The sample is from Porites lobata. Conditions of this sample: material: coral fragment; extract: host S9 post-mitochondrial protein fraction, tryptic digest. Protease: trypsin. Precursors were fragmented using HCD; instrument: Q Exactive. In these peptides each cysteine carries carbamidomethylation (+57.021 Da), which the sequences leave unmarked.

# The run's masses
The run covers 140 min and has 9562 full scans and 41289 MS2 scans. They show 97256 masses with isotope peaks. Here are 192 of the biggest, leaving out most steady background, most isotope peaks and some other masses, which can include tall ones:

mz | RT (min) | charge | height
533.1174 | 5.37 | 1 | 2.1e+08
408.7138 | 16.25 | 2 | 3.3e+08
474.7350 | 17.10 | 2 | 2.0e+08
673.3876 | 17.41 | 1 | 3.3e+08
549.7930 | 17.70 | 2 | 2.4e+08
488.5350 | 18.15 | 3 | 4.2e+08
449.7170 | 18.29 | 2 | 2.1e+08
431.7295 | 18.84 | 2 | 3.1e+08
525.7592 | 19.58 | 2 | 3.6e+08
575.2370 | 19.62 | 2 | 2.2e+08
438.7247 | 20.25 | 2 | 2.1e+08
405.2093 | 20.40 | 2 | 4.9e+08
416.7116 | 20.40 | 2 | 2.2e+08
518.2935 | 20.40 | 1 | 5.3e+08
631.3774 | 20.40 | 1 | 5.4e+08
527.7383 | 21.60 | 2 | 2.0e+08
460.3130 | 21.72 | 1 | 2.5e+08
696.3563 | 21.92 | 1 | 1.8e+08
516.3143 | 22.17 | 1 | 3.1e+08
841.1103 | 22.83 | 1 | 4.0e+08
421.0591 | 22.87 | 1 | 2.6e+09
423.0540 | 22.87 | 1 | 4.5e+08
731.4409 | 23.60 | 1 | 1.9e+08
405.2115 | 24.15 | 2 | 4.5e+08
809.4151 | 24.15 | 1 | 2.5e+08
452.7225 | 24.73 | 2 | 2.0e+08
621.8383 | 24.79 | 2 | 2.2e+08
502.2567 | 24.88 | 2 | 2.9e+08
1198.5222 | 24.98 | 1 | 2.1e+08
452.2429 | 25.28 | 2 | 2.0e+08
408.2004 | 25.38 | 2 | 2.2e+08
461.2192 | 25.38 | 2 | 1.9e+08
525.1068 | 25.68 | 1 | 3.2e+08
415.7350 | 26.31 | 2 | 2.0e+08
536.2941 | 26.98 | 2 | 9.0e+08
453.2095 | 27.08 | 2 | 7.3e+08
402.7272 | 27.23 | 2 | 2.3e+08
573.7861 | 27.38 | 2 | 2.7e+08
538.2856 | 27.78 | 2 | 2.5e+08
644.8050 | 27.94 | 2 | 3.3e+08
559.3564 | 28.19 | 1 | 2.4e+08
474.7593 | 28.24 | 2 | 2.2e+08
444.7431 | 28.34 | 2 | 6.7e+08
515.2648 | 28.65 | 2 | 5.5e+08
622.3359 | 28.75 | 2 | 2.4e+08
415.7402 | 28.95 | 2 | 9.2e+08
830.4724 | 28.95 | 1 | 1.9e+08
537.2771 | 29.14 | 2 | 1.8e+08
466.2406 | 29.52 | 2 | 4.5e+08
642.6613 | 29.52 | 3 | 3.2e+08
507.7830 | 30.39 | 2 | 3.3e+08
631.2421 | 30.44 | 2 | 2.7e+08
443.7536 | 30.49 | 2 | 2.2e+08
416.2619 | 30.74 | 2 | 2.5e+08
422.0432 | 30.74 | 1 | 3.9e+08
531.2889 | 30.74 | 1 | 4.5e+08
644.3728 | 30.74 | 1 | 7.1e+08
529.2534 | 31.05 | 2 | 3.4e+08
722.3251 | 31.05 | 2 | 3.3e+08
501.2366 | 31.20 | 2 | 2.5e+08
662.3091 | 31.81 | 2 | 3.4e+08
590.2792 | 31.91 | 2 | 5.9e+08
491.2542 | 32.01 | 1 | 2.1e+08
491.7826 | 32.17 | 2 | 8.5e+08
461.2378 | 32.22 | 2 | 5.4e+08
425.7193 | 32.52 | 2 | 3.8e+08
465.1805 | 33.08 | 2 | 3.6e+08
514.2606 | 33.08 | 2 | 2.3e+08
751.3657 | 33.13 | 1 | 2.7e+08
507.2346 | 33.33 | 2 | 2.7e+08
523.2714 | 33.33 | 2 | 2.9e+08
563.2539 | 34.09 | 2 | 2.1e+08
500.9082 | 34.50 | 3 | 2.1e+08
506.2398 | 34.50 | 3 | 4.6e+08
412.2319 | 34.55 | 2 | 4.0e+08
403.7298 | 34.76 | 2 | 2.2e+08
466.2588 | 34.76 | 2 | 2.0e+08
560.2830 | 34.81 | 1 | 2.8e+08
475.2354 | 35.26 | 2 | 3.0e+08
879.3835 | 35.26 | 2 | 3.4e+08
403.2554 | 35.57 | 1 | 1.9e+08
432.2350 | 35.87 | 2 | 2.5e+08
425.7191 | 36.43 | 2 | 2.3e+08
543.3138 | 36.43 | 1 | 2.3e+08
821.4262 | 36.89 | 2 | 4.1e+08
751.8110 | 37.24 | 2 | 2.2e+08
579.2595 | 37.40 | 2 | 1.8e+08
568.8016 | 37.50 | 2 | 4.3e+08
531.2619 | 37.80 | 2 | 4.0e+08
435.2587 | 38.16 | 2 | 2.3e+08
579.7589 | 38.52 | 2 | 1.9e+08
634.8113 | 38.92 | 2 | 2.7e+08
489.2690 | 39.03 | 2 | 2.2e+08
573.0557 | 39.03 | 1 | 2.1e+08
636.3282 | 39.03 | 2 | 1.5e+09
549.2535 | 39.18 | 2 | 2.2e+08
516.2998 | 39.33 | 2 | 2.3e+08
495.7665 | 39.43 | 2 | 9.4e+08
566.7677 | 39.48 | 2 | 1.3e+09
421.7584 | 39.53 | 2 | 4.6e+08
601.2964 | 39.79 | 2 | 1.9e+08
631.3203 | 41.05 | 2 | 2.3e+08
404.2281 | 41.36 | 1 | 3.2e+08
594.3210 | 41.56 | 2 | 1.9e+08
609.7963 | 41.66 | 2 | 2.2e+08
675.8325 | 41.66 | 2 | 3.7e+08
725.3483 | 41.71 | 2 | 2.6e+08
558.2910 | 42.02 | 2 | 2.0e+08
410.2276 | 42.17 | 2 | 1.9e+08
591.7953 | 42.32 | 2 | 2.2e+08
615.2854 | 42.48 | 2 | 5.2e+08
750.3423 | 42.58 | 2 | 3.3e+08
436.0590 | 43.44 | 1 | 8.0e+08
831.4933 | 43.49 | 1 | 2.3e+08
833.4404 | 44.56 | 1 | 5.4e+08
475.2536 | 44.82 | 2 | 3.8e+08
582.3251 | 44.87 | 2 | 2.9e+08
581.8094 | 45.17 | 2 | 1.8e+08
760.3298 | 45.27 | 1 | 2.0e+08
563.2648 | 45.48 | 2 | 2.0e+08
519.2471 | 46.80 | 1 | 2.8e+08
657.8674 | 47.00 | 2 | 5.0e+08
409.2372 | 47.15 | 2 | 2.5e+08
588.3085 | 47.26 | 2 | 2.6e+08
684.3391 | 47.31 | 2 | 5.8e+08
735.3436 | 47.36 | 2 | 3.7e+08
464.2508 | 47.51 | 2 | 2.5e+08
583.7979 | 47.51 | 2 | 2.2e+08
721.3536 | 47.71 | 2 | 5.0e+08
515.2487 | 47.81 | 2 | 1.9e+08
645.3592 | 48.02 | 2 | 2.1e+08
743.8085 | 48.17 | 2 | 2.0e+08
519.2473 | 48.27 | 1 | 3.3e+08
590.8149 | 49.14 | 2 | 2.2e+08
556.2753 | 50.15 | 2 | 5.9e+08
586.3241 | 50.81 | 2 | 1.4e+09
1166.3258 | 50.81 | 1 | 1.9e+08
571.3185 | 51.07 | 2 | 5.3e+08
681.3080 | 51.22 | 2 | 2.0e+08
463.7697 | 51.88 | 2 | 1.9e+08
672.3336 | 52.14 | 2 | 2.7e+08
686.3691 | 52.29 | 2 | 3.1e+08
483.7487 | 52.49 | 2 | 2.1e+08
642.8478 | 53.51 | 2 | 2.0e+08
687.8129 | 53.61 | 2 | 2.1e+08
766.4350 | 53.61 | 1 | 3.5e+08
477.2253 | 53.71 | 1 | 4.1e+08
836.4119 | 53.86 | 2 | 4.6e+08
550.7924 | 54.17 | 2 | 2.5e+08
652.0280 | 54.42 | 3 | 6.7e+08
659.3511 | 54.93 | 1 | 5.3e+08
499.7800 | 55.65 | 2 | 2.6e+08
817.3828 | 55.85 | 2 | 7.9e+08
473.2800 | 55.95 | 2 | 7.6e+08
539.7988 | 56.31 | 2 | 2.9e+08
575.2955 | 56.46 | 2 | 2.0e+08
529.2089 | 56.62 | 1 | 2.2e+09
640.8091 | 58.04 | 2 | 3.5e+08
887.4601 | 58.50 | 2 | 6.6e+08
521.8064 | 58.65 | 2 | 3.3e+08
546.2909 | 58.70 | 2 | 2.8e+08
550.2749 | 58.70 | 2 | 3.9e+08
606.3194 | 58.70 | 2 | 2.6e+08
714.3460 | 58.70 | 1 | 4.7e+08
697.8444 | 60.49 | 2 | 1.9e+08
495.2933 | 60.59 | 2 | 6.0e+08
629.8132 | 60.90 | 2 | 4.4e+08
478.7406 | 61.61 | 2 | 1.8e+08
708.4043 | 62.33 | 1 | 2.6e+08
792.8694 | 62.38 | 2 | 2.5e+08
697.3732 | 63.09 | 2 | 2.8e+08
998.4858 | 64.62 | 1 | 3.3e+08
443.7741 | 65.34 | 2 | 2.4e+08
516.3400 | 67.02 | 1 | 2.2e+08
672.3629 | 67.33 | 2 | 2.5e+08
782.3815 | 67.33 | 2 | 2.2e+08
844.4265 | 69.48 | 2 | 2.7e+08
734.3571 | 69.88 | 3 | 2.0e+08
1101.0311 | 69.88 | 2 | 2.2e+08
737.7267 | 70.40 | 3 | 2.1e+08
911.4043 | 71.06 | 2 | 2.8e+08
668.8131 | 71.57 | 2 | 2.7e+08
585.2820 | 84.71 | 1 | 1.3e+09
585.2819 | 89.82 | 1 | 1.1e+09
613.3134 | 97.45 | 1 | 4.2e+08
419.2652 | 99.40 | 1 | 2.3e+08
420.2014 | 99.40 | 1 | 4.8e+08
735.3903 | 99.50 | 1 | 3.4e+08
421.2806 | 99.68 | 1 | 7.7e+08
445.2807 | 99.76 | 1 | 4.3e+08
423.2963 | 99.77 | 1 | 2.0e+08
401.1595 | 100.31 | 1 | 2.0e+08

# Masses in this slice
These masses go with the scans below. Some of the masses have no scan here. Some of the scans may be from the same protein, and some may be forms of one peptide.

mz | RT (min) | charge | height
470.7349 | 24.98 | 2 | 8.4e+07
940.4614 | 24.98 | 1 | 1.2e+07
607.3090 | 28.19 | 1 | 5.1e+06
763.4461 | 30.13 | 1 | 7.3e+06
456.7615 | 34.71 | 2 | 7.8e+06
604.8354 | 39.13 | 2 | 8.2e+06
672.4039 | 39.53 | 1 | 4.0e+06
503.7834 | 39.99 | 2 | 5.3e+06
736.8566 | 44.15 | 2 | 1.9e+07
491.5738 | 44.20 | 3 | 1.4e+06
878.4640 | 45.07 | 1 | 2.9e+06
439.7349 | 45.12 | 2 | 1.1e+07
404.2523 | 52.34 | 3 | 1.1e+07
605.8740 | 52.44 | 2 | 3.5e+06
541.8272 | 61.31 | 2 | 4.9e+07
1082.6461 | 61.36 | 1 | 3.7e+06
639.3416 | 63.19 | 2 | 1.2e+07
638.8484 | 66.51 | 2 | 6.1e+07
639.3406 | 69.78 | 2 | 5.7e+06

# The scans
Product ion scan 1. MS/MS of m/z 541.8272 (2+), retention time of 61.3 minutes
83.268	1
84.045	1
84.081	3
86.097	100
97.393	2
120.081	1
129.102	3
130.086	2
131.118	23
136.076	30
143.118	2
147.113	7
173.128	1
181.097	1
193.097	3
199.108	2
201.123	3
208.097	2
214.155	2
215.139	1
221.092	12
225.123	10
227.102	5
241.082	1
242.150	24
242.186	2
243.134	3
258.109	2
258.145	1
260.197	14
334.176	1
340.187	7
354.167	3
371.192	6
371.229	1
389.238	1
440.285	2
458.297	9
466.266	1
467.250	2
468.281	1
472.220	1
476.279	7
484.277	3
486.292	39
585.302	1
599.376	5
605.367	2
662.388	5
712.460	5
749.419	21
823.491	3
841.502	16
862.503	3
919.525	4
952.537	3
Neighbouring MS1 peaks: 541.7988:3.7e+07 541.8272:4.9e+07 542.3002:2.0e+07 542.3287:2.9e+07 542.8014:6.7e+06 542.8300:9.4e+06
First choice: LQELIPELK
Estimated probability: 99%
Labelled peaks:
83.268	1	?
84.045	1	imm E-H2O
84.081	3	imm K-NH3
86.097	100	imm L/I
97.393	2	?
120.081	1	?
129.102	3	y1-H2O
130.086	2	y1-NH3
131.118	23	?
136.076	30	?
143.118	2	?
147.113	7	y1
173.128	1	?
181.097	1	?
193.097	3	?
199.108	2	int. PE-CO
201.123	3	?
208.097	2	?
214.155	2	a2
215.139	1	int. EL-CO
221.092	12	?
225.123	10	b2-NH3
227.102	5	int. PE
241.082	1	?
242.150	24	b2
242.186	2	y2-H2O
243.134	3	int. EL
258.109	2	int. QE
258.145	1	?
260.197	14	y2
334.176	1	?
340.187	7	int. IPE
354.167	3	b3-NH3
371.192	6	b3
371.229	1	y3-H2O
389.238	1	y3
440.285	2	?
458.297	9	?
466.266	1	b4-H2O
467.250	2	b4-NH3
468.281	1	y4-H2O
472.220	1	?
476.279	7	y8-H2O^2
484.277	3	b4
486.292	39	y4
585.302	1	?
599.376	5	y5
605.367	2	?
662.388	5	?
712.460	5	y6
749.419	21	?
823.491	3	y7-H2O
841.502	16	y7
862.503	3	?
919.525	4	?
952.537	3	y8-NH3
Likely interfering peptide: YGISGFPTIK, 2+, precursor 541.80. Ions: 221.092 -> b2, 334.176 -> b3, 458.297 -> y4, 605.367 -> y5, 662.388 -> y6, 749.419 -> y7, 862.503 -> y8, 919.525 -> y9

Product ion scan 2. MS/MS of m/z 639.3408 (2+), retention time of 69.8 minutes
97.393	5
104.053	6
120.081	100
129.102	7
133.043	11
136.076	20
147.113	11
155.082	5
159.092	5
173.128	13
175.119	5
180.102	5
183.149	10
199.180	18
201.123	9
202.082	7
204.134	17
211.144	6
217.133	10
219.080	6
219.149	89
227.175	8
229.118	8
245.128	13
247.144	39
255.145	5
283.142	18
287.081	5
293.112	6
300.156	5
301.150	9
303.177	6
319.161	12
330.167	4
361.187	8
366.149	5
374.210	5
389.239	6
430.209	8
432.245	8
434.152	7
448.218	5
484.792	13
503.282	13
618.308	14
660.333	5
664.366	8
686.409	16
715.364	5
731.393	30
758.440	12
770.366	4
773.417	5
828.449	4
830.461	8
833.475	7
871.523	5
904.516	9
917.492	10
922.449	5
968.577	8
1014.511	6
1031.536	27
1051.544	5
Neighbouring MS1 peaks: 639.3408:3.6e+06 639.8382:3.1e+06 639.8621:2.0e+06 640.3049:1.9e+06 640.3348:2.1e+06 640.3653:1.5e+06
First choice: FVNSVLDALN(deam)GK
Estimated probability: 99%
Labelled peaks:
97.393	5	?
104.053	6	?
120.081	100	imm F
129.102	7	y1-H2O
133.043	11	?
136.076	20	?
147.113	11	y1
155.082	5	?
159.092	5	?
173.128	13	?
175.119	5	?
180.102	5	?
183.149	10	?
199.180	18	?
201.123	9	int. LD-CO
202.082	7	int. NS
204.134	17	y2
211.144	6	?
217.133	10	?
219.080	6	?
219.149	89	a2
227.175	8	?
229.118	8	int. LD
245.128	13	?
247.144	39	b2
255.145	5	?
283.142	18	?
287.081	5	?
293.112	6	?
300.156	5	int. LDA
301.150	9	y3-H2O
303.177	6	?
319.161	12	y3
330.167	4	?
361.187	8	b3
366.149	5	?
374.210	5	?
389.239	6	?
430.209	8	b4-H2O
432.245	8	y4
434.152	7	?
448.218	5	b4
484.792	13	?
503.282	13	y5
618.308	14	y6
660.333	5	?
664.366	8	?
686.409	16	?
715.364	5	?
731.393	30	y7
758.440	12	?
770.366	4	?
773.417	5	?
828.449	4	?
830.461	8	y8
833.475	7	?
871.523	5	?
904.516	9	?
917.492	10	y9
922.449	5	?
968.577	8	?
1014.511	6	y10-NH3
1031.536	27	y10
1051.544	5	?

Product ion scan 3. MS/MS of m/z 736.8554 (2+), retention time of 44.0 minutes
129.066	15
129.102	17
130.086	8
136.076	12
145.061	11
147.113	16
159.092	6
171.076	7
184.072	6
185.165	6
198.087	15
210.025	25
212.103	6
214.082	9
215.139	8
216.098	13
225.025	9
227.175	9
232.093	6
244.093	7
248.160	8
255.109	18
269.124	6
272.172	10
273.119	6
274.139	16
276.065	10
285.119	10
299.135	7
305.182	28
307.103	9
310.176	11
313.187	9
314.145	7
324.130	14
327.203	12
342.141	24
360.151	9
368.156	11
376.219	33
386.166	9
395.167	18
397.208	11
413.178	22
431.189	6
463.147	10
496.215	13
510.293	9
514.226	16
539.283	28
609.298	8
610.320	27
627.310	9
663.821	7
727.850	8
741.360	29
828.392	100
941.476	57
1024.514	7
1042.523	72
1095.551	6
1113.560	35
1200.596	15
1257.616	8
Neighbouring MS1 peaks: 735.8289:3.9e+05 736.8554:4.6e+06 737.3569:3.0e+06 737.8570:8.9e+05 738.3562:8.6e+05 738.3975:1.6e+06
First choice: AGSGSATLSMAYAGTK
Estimated probability: 99%
Labelled peaks:
129.066	15	b2
129.102	17	y1-H2O
130.086	8	y1-NH3
136.076	12	imm Y
145.061	11	int. GS
147.113	16	y1
159.092	6	?
171.076	7	?
184.072	6	?
185.165	6	?
198.087	15	b3-H2O
210.025	25	?
212.103	6	?
214.082	9	int. SGS-H2O
215.139	8	int. TL
216.098	13	b3
225.025	9	?
227.175	9	?
232.093	6	int. SGS
244.093	7	?
248.160	8	y2
255.109	18	b4-H2O
269.124	6	?
272.172	10	?
273.119	6	b4
274.139	16	?
276.065	10	?
285.119	10	?
299.135	7	?
305.182	28	y3
307.103	9	?
310.176	11	?
313.187	9	?
314.145	7	?
324.130	14	?
327.203	12	?
342.141	24	b5-H2O
360.151	9	b5
368.156	11	?
376.219	33	y4
386.166	9	?
395.167	18	?
397.208	11	?
413.178	22	b6-H2O
431.189	6	b6
463.147	10	?
496.215	13	?
510.293	9	?
514.226	16	b7-H2O
539.283	28	y5
609.298	8	?
610.320	27	y6
627.310	9	b8-H2O
663.821	7	y14-H2O^2
727.850	8	prec-H2O^2
741.360	29	y7
828.392	100	y8
941.476	57	y9
1024.514	7	y10-H2O
1042.523	72	y10
1095.551	6	y11-H2O
1113.560	35	y11
1200.596	15	y12
1257.616	8	y13

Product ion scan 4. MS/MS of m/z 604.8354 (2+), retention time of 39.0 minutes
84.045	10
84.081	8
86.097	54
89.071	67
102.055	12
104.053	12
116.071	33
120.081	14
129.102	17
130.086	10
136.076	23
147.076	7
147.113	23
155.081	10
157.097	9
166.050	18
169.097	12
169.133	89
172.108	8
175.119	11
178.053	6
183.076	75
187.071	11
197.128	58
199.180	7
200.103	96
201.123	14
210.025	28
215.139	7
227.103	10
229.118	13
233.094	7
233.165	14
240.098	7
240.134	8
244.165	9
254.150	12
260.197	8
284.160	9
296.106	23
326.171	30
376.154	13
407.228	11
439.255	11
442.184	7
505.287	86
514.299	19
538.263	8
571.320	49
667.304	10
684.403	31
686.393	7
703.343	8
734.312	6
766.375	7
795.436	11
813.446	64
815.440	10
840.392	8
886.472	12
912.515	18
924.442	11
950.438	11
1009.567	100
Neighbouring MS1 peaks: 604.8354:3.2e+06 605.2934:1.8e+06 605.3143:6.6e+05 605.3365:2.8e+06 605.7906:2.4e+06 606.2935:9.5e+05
First choice: AQPVELGPNGVK
Estimated probability: 99%
Labelled peaks:
84.045	10	imm E-H2O
84.081	8	imm K-NH3
86.097	54	imm L/I
89.071	67	?
102.055	12	imm E
104.053	12	?
116.071	33	?
120.081	14	?
129.102	17	y1-H2O
130.086	10	y1-NH3
136.076	23	?
147.076	7	?
147.113	23	y1
155.081	10	int. GP
157.097	9	int. GV
166.050	18	?
169.097	12	?
169.133	89	int. PV-CO
172.108	8	a2
175.119	11	?
178.053	6	?
183.076	75	b2-NH3
187.071	11	?
197.128	58	int. PV
199.180	7	?
200.103	96	b2
201.123	14	int. VE-CO
210.025	28	?
215.139	7	?
227.103	10	?
229.118	13	int. VE
233.094	7	?
233.165	14	?
240.098	7	?
240.134	8	?
244.165	9	?
254.150	12	?
260.197	8	?
284.160	9	?
296.106	23	?
326.171	30	int. PVE
376.154	13	?
407.228	11	y8^2
439.255	11	int. PVEL
442.184	7	?
505.287	86	y10^2
514.299	19	y5
538.263	8	?
571.320	49	y6
667.304	10	?
684.403	31	y7
686.393	7	?
703.343	8	?
734.312	6	?
766.375	7	?
795.436	11	y8-H2O
813.446	64	y8
815.440	10	?
840.392	8	?
886.472	12	?
912.515	18	y9
924.442	11	?
950.438	11	?
1009.567	100	y10

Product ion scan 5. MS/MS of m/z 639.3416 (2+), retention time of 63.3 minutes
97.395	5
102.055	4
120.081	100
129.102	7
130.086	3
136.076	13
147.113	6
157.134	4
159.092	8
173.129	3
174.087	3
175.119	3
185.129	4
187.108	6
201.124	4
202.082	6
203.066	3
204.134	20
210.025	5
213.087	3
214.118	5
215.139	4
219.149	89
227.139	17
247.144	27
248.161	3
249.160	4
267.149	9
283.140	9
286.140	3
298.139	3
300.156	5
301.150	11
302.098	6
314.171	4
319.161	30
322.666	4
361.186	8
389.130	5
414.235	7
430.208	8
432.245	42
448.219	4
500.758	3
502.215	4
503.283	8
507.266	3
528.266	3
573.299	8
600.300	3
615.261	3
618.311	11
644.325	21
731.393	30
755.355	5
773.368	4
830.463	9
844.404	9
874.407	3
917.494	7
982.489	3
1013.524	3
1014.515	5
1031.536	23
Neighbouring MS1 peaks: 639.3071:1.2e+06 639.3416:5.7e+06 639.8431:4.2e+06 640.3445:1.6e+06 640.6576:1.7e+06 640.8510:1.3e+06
The same precursor as scan 2, but 6 min earlier. Shared peaks include scan 2's y3, y4, y5, y6, y7, y8, y9 and y10.
First choice: FVNSVLDALN(deam)GK
Estimated probability: 99%
Labelled peaks:
97.395	5	?
102.055	4	?
120.081	100	imm F
129.102	7	y1-H2O
130.086	3	y1-NH3
136.076	13	?
147.113	6	y1
157.134	4	int. AL-CO
159.092	8	?
173.129	3	?
174.087	3	int. NS-CO
175.119	3	?
185.129	4	int. AL
187.108	6	y2-NH3
201.124	4	?
202.082	6	int. NS
203.066	3	?
204.134	20	y2
210.025	5	?
213.087	3	?
214.118	5	int. VN
215.139	4	?
219.149	89	a2
227.139	17	?
247.144	27	b2
248.161	3	?
249.160	4	?
267.149	9	?
283.140	9	?
286.140	3	int. LN(deam)G
298.139	3	?
300.156	5	int. LDA
301.150	11	y3-H2O
302.098	6	?
314.171	4	?
319.161	30	y3
322.666	4	?
361.186	8	b3
389.130	5	?
414.235	7	y4-H2O
430.208	8	b4-H2O
432.245	42	y4
448.219	4	b4
500.758	3	?
502.215	4	?
503.283	8	y5
507.266	3	y10-H2O^2
528.266	3	?
573.299	8	?
600.300	3	y6-H2O
615.261	3	?
618.311	11	y6
644.325	21	?
731.393	30	y7
755.355	5	?
773.368	4	?
830.463	9	y8
844.404	9	?
874.407	3	?
917.494	7	y9
982.489	3	?
1013.524	3	y10-H2O
1014.515	5	y10-NH3
1031.536	23	y10

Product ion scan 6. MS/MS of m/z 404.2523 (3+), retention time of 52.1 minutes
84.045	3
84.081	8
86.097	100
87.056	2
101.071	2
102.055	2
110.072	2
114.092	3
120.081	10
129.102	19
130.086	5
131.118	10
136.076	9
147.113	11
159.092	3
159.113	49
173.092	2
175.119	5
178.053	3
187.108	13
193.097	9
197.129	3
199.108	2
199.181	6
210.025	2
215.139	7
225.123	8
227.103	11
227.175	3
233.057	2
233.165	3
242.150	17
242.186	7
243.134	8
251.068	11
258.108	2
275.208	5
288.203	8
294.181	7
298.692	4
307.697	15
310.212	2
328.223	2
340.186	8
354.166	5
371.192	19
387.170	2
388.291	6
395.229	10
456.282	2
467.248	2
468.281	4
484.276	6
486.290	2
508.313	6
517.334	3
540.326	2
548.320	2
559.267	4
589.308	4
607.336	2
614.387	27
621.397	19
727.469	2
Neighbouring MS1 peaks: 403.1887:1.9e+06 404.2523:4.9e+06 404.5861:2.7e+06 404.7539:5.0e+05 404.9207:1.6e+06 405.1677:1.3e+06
Compared with scan 1, the neutral mass is about 128.10 Da heavier. Recurring here: that scan's b2, b3, b4 and y1. Shifted by that mass: that scan's y2 to 388.291 (y3 here), y3 to 517.334 (y4 here), y4 to 614.387 (y5 here), y5 to 727.469 (y6 here).
First choice: LQELIPELKK
Estimated probability: 99%
Labelled peaks:
84.045	3	imm E-H2O
84.081	8	imm K-NH3
86.097	100	imm L/I
87.056	2	?
101.071	2	imm Q
102.055	2	imm E
110.072	2	?
114.092	3	?
120.081	10	?
129.102	19	y1-H2O
130.086	5	y1-NH3
131.118	10	?
136.076	9	?
147.113	11	y1
159.092	3	?
159.113	49	?
173.092	2	?
175.119	5	?
178.053	3	?
187.108	13	?
193.097	9	?
197.129	3	?
199.108	2	int. PE-CO
199.181	6	int. LI-CO
210.025	2	?
215.139	7	int. EL-CO
225.123	8	b2-NH3
227.103	11	int. PE
227.175	3	int. LI
233.057	2	?
233.165	3	?
242.150	17	b2
242.186	7	int. LK
243.134	8	int. EL
251.068	11	?
258.108	2	int. QE
275.208	5	y2
288.203	8	?
294.181	7	?
298.692	4	y5-H2O^2
307.697	15	y5^2
310.212	2	?
328.223	2	?
340.186	8	int. IPE
354.166	5	b3-NH3
371.192	19	b3
387.170	2	?
388.291	6	y3
395.229	10	?
456.282	2	a4
467.248	2	b4-NH3
468.281	4	int. PELK
484.276	6	b4
486.290	2	?
508.313	6	?
517.334	3	y4
540.326	2	y9-H2O^2
548.320	2	?
559.267	4	?
589.308	4	?
607.336	2	?
614.387	27	y5
621.397	19	?
727.469	2	y6

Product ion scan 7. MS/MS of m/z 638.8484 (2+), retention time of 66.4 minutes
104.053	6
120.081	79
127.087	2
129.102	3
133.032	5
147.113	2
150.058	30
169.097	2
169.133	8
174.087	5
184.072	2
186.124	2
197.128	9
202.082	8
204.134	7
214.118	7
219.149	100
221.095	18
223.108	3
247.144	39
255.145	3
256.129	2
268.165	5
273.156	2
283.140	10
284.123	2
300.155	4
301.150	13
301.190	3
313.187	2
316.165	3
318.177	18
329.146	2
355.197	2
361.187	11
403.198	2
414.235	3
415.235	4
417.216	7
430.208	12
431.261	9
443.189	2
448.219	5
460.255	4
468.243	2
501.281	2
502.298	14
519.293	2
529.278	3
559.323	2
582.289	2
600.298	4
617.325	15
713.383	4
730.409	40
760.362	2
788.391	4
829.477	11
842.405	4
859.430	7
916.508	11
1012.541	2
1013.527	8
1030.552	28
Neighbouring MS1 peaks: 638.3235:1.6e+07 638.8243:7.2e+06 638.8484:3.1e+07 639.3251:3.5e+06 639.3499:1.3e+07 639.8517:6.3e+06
Relative to scan 2, this peptide measures about 0.98 Da lighter. The peaks in common include that scan's b2, b3, b4, y1 and y2. Moved by the same mass: scan 2's y3 to 318.177, y4 to 431.261, y5 to 502.298, y6 to 617.325, y7 to 730.409.
First choice: FVNSVLDALNGK
Estimated probability: 99%
Labelled peaks:
104.053	6	?
120.081	79	imm F
127.087	2	?
129.102	3	y1-H2O
133.032	5	?
147.113	2	y1
150.058	30	?
169.097	2	?
169.133	8	?
174.087	5	int. NS-CO
184.072	2	int. NS-H2O
186.124	2	y2-H2O
197.128	9	?
202.082	8	int. NS
204.134	7	y2
214.118	7	int. VN
219.149	100	a2
221.095	18	?
223.108	3	?
247.144	39	b2
255.145	3	?
256.129	2	?
268.165	5	?
273.156	2	?
283.140	10	?
284.123	2	?
300.155	4	int. LDA
301.150	13	y3-NH3
301.190	3	?
313.187	2	?
316.165	3	?
318.177	18	y3
329.146	2	?
355.197	2	?
361.187	11	b3
403.198	2	?
414.235	3	y4-NH3
415.235	4	?
417.216	7	?
430.208	12	b4-H2O
431.261	9	y4
443.189	2	?
448.219	5	b4
460.255	4	?
468.243	2	?
501.281	2	?
502.298	14	y5
519.293	2	?
529.278	3	b5-H2O
559.323	2	?
582.289	2	?
600.298	4	y6-NH3
617.325	15	y6
713.383	4	y7-NH3
730.409	40	y7
760.362	2	?
788.391	4	?
829.477	11	y8
842.405	4	?
859.430	7	?
916.508	11	y9
1012.541	2	y10-H2O
1013.527	8	y10-NH3
1030.552	28	y10

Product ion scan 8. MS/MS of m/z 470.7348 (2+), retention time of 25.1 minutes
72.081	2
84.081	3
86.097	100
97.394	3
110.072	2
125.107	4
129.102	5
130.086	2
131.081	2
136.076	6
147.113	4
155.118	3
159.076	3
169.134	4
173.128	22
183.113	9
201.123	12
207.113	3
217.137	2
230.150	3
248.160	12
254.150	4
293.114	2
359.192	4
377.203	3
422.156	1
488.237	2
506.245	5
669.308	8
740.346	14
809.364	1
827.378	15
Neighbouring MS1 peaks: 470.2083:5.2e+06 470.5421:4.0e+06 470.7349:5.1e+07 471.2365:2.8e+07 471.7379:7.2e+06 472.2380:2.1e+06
First choice: LSAYEETK
Estimated probability: 99%
Labelled peaks:
72.081	2	?
84.081	3	imm K-NH3
86.097	100	imm L/I
97.394	3	?
110.072	2	?
125.107	4	?
129.102	5	y1-H2O
130.086	2	y1-NH3
131.081	2	int. SA-CO
136.076	6	imm Y
147.113	4	y1
155.118	3	?
159.076	3	int. SA
169.134	4	?
173.128	22	a2
183.113	9	b2-H2O
201.123	12	b2
207.113	3	?
217.137	2	?
230.150	3	y2-H2O
248.160	12	y2
254.150	4	b3-H2O
293.114	2	int. YE
359.192	4	y3-H2O
377.203	3	y3
422.156	1	int. YEE
488.237	2	y4-H2O
506.245	5	y4
669.308	8	y5
740.346	14	y6
809.364	1	y7-H2O
827.378	15	y7

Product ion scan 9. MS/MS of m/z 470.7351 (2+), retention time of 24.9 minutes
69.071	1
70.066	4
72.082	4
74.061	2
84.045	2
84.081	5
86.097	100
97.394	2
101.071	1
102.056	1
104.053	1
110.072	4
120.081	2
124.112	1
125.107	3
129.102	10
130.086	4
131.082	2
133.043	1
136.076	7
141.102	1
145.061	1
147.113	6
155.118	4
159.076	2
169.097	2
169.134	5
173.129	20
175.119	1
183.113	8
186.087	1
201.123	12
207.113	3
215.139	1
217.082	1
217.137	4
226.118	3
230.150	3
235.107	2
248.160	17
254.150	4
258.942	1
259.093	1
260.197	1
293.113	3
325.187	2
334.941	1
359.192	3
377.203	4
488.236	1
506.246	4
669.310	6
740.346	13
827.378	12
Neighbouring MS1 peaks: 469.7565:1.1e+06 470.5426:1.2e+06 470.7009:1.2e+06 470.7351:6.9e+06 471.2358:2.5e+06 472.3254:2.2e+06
The same precursor as scan 8 and at about the same time. Shared peaks include scan 8's b2, y1, y2, y3, y4, y5, y6 and y7.
First choice: LSAYEETK
Estimated probability: 99%
Labelled peaks:
69.071	1	?
70.066	4	?
72.082	4	?
74.061	2	imm T
84.045	2	imm E-H2O
84.081	5	imm K-NH3
86.097	100	imm L/I
97.394	2	?
101.071	1	?
102.056	1	imm E
104.053	1	?
110.072	4	?
120.081	2	?
124.112	1	?
125.107	3	?
129.102	10	y1-H2O
130.086	4	y1-NH3
131.082	2	int. SA-CO
133.043	1	?
136.076	7	imm Y
141.102	1	?
145.061	1	?
147.113	6	y1
155.118	4	?
159.076	2	int. SA
169.097	2	?
169.134	5	?
173.129	20	a2
175.119	1	?
183.113	8	b2-H2O
186.087	1	?
201.123	12	b2
207.113	3	int. AY-CO
215.139	1	?
217.082	1	?
217.137	4	?
226.118	3	?
230.150	3	y2-H2O
235.107	2	int. AY
248.160	17	y2
254.150	4	b3-H2O
258.942	1	?
259.093	1	int. EE
260.197	1	?
293.113	3	int. YE
325.187	2	?
334.941	1	?
359.192	3	y3-H2O
377.203	4	y3
488.236	1	y4-H2O
506.246	4	y4
669.310	6	y5
740.346	13	y6
827.378	12	y7

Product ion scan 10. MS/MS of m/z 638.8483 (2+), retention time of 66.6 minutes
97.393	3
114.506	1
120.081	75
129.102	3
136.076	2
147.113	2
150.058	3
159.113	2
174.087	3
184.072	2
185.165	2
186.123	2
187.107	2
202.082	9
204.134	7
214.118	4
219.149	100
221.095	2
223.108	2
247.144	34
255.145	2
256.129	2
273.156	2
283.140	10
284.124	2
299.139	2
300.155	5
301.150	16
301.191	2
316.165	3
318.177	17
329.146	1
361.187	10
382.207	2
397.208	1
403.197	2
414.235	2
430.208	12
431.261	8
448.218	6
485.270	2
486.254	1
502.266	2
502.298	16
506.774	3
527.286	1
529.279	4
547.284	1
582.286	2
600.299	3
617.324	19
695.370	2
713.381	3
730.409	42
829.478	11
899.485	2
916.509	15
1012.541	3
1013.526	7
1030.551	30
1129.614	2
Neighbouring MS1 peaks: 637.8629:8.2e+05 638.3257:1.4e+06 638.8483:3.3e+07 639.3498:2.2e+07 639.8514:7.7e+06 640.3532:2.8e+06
The same precursor as scan 7 and at about the same time. Recurring here: that scan's y3, y4, y5, y6, y7, y8, y9 and y10.
First choice: FVNSVLDALNGK
Estimated probability: 99%
Labelled peaks:
97.393	3	?
114.506	1	?
120.081	75	imm F
129.102	3	y1-H2O
136.076	2	?
147.113	2	y1
150.058	3	?
159.113	2	?
174.087	3	int. NS-CO
184.072	2	int. NS-H2O
185.165	2	?
186.123	2	y2-H2O
187.107	2	y2-NH3
202.082	9	int. NS
204.134	7	y2
214.118	4	int. VN
219.149	100	a2
221.095	2	?
223.108	2	?
247.144	34	b2
255.145	2	?
256.129	2	?
273.156	2	?
283.140	10	?
284.124	2	?
299.139	2	?
300.155	5	int. LDA
301.150	16	y3-NH3
301.191	2	?
316.165	3	?
318.177	17	y3
329.146	1	?
361.187	10	b3
382.207	2	?
397.208	1	?
403.197	2	?
414.235	2	y4-NH3
430.208	12	b4-H2O
431.261	8	y4
448.218	6	b4
485.270	2	y5-NH3
486.254	1	?
502.266	2	?
502.298	16	y5
506.774	3	y10-H2O^2
527.286	1	?
529.279	4	b5-H2O
547.284	1	b5
582.286	2	?
600.299	3	y6-NH3
617.324	19	y6
695.370	2	?
713.381	3	y7-NH3
730.409	42	y7
829.478	11	y8
899.485	2	y9-NH3
916.509	15	y9
1012.541	3	y10-H2O
1013.526	7	y10-NH3
1030.551	30	y10
1129.614	2	y11

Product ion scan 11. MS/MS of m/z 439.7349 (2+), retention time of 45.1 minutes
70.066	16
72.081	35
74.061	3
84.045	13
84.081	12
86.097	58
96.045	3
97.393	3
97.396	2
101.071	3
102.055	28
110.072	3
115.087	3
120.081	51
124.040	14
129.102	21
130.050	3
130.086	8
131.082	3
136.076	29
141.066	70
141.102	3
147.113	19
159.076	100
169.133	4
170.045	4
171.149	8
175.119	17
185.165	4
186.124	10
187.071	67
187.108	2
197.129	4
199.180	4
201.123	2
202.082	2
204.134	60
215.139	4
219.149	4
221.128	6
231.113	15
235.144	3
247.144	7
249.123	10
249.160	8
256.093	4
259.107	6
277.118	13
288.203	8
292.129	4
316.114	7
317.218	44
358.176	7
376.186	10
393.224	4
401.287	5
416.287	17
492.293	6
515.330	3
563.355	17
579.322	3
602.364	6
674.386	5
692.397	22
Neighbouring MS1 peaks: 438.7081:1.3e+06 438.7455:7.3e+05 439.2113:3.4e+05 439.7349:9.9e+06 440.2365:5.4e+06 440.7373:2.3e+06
First choice: GEEFVLGK
Estimated probability: 95%
Labelled peaks:
70.066	16	?
72.081	35	imm V
74.061	3	?
84.045	13	imm E-H2O
84.081	12	imm K-NH3
86.097	58	imm L/I
96.045	3	?
97.393	3	?
97.396	2	?
101.071	3	?
102.055	28	imm E
110.072	3	?
115.087	3	?
120.081	51	imm F
124.040	14	?
129.102	21	y1-H2O
130.050	3	?
130.086	8	y1-NH3
131.082	3	?
136.076	29	?
141.066	70	?
141.102	3	?
147.113	19	y1
159.076	100	a2
169.133	4	?
170.045	4	?
171.149	8	?
175.119	17	?
185.165	4	?
186.124	10	y2-H2O
187.071	67	b2
187.108	2	y2-NH3
197.129	4	?
199.180	4	?
201.123	2	?
202.082	2	?
204.134	60	y2
215.139	4	?
219.149	4	int. FV-CO
221.128	6	?
231.113	15	?
235.144	3	?
247.144	7	int. FV
249.123	10	int. EF-CO
249.160	8	?
256.093	4	?
259.107	6	int. EF-H2O
277.118	13	int. EF
288.203	8	?
292.129	4	?
316.114	7	b3
317.218	44	y3
358.176	7	int. EFV-H2O
376.186	10	int. EFV
393.224	4	?
401.287	5	?
416.287	17	y4
492.293	6	?
515.330	3	?
563.355	17	y5
579.322	3	?
602.364	6	?
674.386	5	y6-H2O
692.397	22	y6

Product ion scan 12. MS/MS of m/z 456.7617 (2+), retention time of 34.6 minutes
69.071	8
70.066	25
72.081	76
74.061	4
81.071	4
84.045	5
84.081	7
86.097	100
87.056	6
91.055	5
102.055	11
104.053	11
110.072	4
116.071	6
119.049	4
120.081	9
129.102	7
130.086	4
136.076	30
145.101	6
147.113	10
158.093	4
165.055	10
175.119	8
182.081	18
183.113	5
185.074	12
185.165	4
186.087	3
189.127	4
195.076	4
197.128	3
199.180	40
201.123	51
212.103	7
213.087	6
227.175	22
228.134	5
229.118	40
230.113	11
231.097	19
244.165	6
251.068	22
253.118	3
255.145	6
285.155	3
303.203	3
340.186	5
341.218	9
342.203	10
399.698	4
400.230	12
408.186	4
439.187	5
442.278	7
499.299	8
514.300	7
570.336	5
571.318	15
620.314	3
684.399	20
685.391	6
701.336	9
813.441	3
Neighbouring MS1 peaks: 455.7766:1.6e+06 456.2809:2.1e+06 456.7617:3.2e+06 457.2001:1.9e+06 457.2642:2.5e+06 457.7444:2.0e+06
Relative to scan 4, this peptide measures about 296.15 Da lighter. The peaks in common include scan 4's y1, y5, y6, y7 and y8.
First choice: VELGPNGVK
Estimated probability: 99%
Labelled peaks:
69.071	8	?
70.066	25	imm P
72.081	76	imm V
74.061	4	?
81.071	4	?
84.045	5	imm E-H2O
84.081	7	imm K-NH3
86.097	100	imm L/I
87.056	6	imm N
91.055	5	?
102.055	11	imm E
104.053	11	?
110.072	4	?
116.071	6	?
119.049	4	?
120.081	9	?
129.102	7	y1-H2O
130.086	4	y1-NH3
136.076	30	?
145.101	6	?
147.113	10	y1
158.093	4	?
165.055	10	?
175.119	8	?
182.081	18	?
183.113	5	?
185.074	12	?
185.165	4	?
186.087	3	?
189.127	4	?
195.076	4	?
197.128	3	?
199.180	40	?
201.123	51	a2
212.103	7	int. PN
213.087	6	?
227.175	22	?
228.134	5	?
229.118	40	b2
230.113	11	?
231.097	19	?
244.165	6	?
251.068	22	?
253.118	3	?
255.145	6	?
285.155	3	?
303.203	3	y3
340.186	5	?
341.218	9	?
342.203	10	b3
399.698	4	?
400.230	12	?
408.186	4	?
439.187	5	?
442.278	7	?
499.299	8	?
514.300	7	y5
570.336	5	?
571.318	15	y6
620.314	3	?
684.399	20	y7
685.391	6	?
701.336	9	?
813.441	3	y8

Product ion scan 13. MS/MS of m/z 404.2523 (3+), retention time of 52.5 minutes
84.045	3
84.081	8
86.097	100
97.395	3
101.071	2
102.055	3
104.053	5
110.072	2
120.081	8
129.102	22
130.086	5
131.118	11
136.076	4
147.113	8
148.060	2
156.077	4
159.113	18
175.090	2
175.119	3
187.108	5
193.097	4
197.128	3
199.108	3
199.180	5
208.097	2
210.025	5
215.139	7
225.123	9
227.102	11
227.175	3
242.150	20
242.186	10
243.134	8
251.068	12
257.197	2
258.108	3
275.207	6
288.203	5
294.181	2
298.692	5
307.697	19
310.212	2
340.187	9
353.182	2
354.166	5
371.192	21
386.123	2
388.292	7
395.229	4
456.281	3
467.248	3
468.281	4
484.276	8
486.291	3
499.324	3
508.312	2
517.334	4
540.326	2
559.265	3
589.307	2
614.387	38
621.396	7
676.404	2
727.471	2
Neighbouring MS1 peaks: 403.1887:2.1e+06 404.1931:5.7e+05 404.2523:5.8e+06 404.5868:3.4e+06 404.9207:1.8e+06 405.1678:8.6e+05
Same precursor as scan 6 and at about the same time. Recurring here: scan 6's b4, y1, y2, y3, y4, y5, y5^2 and y6.
First choice: LQELIPELKK
Estimated probability: 99%
Labelled peaks:
84.045	3	imm E-H2O
84.081	8	imm K-NH3
86.097	100	imm L/I
97.395	3	?
101.071	2	imm Q
102.055	3	imm E
104.053	5	?
110.072	2	?
120.081	8	?
129.102	22	y1-H2O
130.086	5	y1-NH3
131.118	11	?
136.076	4	?
147.113	8	y1
148.060	2	?
156.077	4	?
159.113	18	?
175.090	2	?
175.119	3	?
187.108	5	?
193.097	4	?
197.128	3	?
199.108	3	int. PE-CO
199.180	5	int. LI-CO
208.097	2	?
210.025	5	?
215.139	7	int. EL-CO
225.123	9	b2-NH3
227.102	11	int. PE
227.175	3	int. LI
242.150	20	b2
242.186	10	int. LK
243.134	8	int. EL
251.068	12	?
257.197	2	y2-H2O
258.108	3	int. QE
275.207	6	y2
288.203	5	?
294.181	2	?
298.692	5	y5-H2O^2
307.697	19	y5^2
310.212	2	?
340.187	9	int. IPE
353.182	2	b3-H2O
354.166	5	b3-NH3
371.192	21	b3
386.123	2	?
388.292	7	y3
395.229	4	?
456.281	3	a4
467.248	3	b4-NH3
468.281	4	int. PELK
484.276	8	b4
486.291	3	?
499.324	3	y4-H2O
508.312	2	?
517.334	4	y4
540.326	2	y9-H2O^2
559.265	3	?
589.307	2	?
614.387	38	y5
621.396	7	?
676.404	2	b6-H2O
727.471	2	y6

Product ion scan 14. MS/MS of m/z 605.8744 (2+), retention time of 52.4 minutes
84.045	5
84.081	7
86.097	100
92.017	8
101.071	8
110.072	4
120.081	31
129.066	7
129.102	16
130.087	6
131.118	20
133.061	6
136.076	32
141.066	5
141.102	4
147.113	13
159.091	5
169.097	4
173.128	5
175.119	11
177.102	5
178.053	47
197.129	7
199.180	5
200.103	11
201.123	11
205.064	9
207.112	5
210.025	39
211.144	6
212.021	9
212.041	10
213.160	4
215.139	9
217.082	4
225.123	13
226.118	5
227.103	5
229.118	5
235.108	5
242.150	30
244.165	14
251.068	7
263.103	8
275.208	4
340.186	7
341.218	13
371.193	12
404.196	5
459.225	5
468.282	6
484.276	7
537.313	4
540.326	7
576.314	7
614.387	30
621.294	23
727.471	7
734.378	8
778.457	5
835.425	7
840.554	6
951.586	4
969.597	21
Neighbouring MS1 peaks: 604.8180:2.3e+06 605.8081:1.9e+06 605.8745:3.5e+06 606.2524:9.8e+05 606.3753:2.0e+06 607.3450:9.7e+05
The same neutral mass as scan 6, at another charge and at about the same time. Shared peaks include that scan's b2, b3, b4, y1, y2, y5 and y6.
First choice: LQELIPELKK
Estimated probability: 99%
Labelled peaks:
84.045	5	imm E-H2O
84.081	7	imm K-NH3
86.097	100	imm L/I
92.017	8	?
101.071	8	imm Q
110.072	4	?
120.081	31	?
129.066	7	?
129.102	16	y1-H2O
130.087	6	y1-NH3
131.118	20	?
133.061	6	?
136.076	32	?
141.066	5	?
141.102	4	?
147.113	13	y1
159.091	5	?
169.097	4	?
173.128	5	?
175.119	11	?
177.102	5	?
178.053	47	?
197.129	7	?
199.180	5	?
200.103	11	?
201.123	11	?
205.064	9	?
207.112	5	?
210.025	39	?
211.144	6	?
212.021	9	?
212.041	10	?
213.160	4	?
215.139	9	?
217.082	4	?
225.123	13	b2-NH3
226.118	5	?
227.103	5	?
229.118	5	?
235.108	5	?
242.150	30	b2
244.165	14	?
251.068	7	?
263.103	8	?
275.208	4	y2
340.186	7	int. IPE
341.218	13	?
371.193	12	b3
404.196	5	?
459.225	5	?
468.282	6	int. PELK
484.276	7	b4
537.313	4	?
540.326	7	y9-H2O^2
576.314	7	?
614.387	30	y5
621.294	23	?
727.471	7	y6
734.378	8	?
778.457	5	?
835.425	7	?
840.554	6	y7
951.586	4	y8-H2O
969.597	21	y8

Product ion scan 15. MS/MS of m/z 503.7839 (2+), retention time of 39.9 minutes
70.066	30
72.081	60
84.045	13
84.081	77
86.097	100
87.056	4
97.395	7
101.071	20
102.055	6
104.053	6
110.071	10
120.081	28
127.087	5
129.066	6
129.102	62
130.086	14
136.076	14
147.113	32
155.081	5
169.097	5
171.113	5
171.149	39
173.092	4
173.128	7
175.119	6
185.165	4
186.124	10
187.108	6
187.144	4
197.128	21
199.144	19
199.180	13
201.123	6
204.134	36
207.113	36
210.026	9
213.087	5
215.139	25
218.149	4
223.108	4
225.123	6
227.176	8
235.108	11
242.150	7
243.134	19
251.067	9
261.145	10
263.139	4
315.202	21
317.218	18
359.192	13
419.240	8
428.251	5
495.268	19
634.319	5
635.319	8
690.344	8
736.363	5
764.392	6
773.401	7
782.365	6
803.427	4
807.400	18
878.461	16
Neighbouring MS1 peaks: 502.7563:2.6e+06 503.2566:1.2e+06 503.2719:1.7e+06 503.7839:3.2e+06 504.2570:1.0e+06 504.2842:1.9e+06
Relative to scan 11, the neutral mass is about 128.10 Da heavier. Recurring here: that scan's y1, y2 and y3.
First choice: KGEEFVLGK
Estimated probability: 99%
Labelled peaks:
70.066	30	?
72.081	60	imm V
84.045	13	imm E-H2O
84.081	77	imm K-NH3
86.097	100	imm L/I
87.056	4	?
97.395	7	?
101.071	20	?
102.055	6	imm E
104.053	6	?
110.071	10	?
120.081	28	imm F
127.087	5	?
129.066	6	?
129.102	62	y1-H2O
130.086	14	y1-NH3
136.076	14	?
147.113	32	y1
155.081	5	?
169.097	5	b2-NH3
171.113	5	?
171.149	39	?
173.092	4	?
173.128	7	?
175.119	6	?
185.165	4	?
186.124	10	b2
187.108	6	y2-NH3
187.144	4	?
197.128	21	?
199.144	19	?
199.180	13	?
201.123	6	?
204.134	36	y2
207.113	36	?
210.026	9	?
213.087	5	?
215.139	25	?
218.149	4	?
223.108	4	?
225.123	6	?
227.176	8	?
235.108	11	?
242.150	7	?
243.134	19	?
251.067	9	?
261.145	10	?
263.139	4	?
315.202	21	?
317.218	18	y3
359.192	13	?
419.240	8	?
428.251	5	?
495.268	19	prec-NH3^2
634.319	5	?
635.319	8	?
690.344	8	b6
736.363	5	?
764.392	6	?
773.401	7	?
782.365	6	?
803.427	4	b7
807.400	18	?
878.461	16	y8

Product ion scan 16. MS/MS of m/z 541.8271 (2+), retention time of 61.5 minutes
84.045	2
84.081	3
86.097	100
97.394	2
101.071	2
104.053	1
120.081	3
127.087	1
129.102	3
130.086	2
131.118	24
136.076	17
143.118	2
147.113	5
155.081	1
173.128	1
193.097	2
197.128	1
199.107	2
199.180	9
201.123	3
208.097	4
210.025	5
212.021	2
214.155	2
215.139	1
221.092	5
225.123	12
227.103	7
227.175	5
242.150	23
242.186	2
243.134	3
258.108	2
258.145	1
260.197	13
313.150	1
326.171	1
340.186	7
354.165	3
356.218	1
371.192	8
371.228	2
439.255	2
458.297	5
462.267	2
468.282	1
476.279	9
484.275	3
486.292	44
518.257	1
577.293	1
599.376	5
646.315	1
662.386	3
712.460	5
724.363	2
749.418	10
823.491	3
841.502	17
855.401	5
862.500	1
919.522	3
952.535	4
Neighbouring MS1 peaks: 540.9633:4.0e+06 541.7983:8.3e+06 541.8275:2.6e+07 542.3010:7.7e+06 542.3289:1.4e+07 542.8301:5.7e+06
Same precursor as scan 1 and at about the same time. Shared peaks include scan 1's b3, b4, y1, y2, y4, y5, y6 and y7.
First choice: LQELIPELK
Estimated probability: 99%
Labelled peaks:
84.045	2	imm E-H2O
84.081	3	imm K-NH3
86.097	100	imm L/I
97.394	2	?
101.071	2	imm Q
104.053	1	?
120.081	3	?
127.087	1	?
129.102	3	y1-H2O
130.086	2	y1-NH3
131.118	24	?
136.076	17	?
143.118	2	?
147.113	5	y1
155.081	1	?
173.128	1	?
193.097	2	?
197.128	1	?
199.107	2	int. PE-CO
199.180	9	int. LI-CO
201.123	3	?
208.097	4	?
210.025	5	?
212.021	2	?
214.155	2	a2
215.139	1	int. EL-CO
221.092	5	?
225.123	12	b2-NH3
227.103	7	int. PE
227.175	5	int. LI
242.150	23	b2
242.186	2	y2-H2O
243.134	3	int. EL
258.108	2	int. QE
258.145	1	?
260.197	13	y2
313.150	1	?
326.171	1	?
340.186	7	int. IPE
354.165	3	b3-NH3
356.218	1	int. ELI
371.192	8	b3
371.228	2	y3-H2O
439.255	2	?
458.297	5	?
462.267	2	?
468.282	1	y4-H2O
476.279	9	y8-H2O^2
484.275	3	b4
486.292	44	y4
518.257	1	?
577.293	1	?
599.376	5	y5
646.315	1	?
662.386	3	?
712.460	5	y6
724.363	2	?
749.418	10	?
823.491	3	y7-H2O
841.502	17	y7
855.401	5	?
862.500	1	?
919.522	3	?
952.535	4	y8-NH3
Likely interfering peptide: YGISGFPTIK, 2+, precursor 541.80. Ions: 221.092 -> b2, 458.297 -> y4, 662.386 -> y6, 749.418 -> y7, 862.500 -> y8, 919.522 -> y9

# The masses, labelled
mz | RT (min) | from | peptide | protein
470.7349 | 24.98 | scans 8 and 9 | LSAYEETK | Malate dehydrogenase (A0ABN8PVY9)
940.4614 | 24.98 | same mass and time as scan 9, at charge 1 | LSAYEETK | Malate dehydrogenase (A0ABN8PVY9)
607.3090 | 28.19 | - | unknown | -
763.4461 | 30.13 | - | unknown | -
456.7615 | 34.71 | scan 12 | VELGPNGVK | Malate dehydrogenase (A0ABN8PVY9)
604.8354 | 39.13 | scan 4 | AQPVELGPNGVK | Malate dehydrogenase (A0ABN8PVY9)
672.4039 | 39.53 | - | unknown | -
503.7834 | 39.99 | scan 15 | KGEEFVLGK | Malate dehydrogenase (A0ABN8PVY9)
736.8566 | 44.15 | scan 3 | AGSGSATLSMAYAGTK | Malate dehydrogenase (A0ABN8PVY9)
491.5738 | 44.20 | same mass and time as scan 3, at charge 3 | AGSGSATLSMAYAGTK | Malate dehydrogenase (A0ABN8PVY9)
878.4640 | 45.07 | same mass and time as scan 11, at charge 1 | GEEFVLGK | Malate dehydrogenase (A0ABN8PVY9)
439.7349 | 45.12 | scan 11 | GEEFVLGK | Malate dehydrogenase (A0ABN8PVY9)
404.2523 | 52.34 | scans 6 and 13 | LQELIPELKK | Malate dehydrogenase (A0ABN8PVY9)
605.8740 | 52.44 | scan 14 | LQELIPELKK | Malate dehydrogenase (A0ABN8PVY9)
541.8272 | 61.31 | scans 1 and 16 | LQELIPELK | Malate dehydrogenase (A0ABN8PVY9)
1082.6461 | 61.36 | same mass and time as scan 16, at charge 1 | LQELIPELK | Malate dehydrogenase (A0ABN8PVY9)
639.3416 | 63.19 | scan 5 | FVNSVLDALN(deam)GK | Malate dehydrogenase (A0ABN8PVY9)
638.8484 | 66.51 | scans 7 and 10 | FVNSVLDALNGK | Malate dehydrogenase (A0ABN8PVY9)
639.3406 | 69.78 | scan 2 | FVNSVLDALN(deam)GK | Malate dehydrogenase (A0ABN8PVY9)

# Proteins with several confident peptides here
- Scans 1, 2, 3, 4, 5, 6, 7, 8, 9, 10, 11, 12, 13, 14, 15 and 16: 9 peptides of Malate dehydrogenase (PLOB_00047533, A0ABN8PVY9). These scans cover residues 244-271, 291-302, 310-327 and 331-339 of its 339 residues.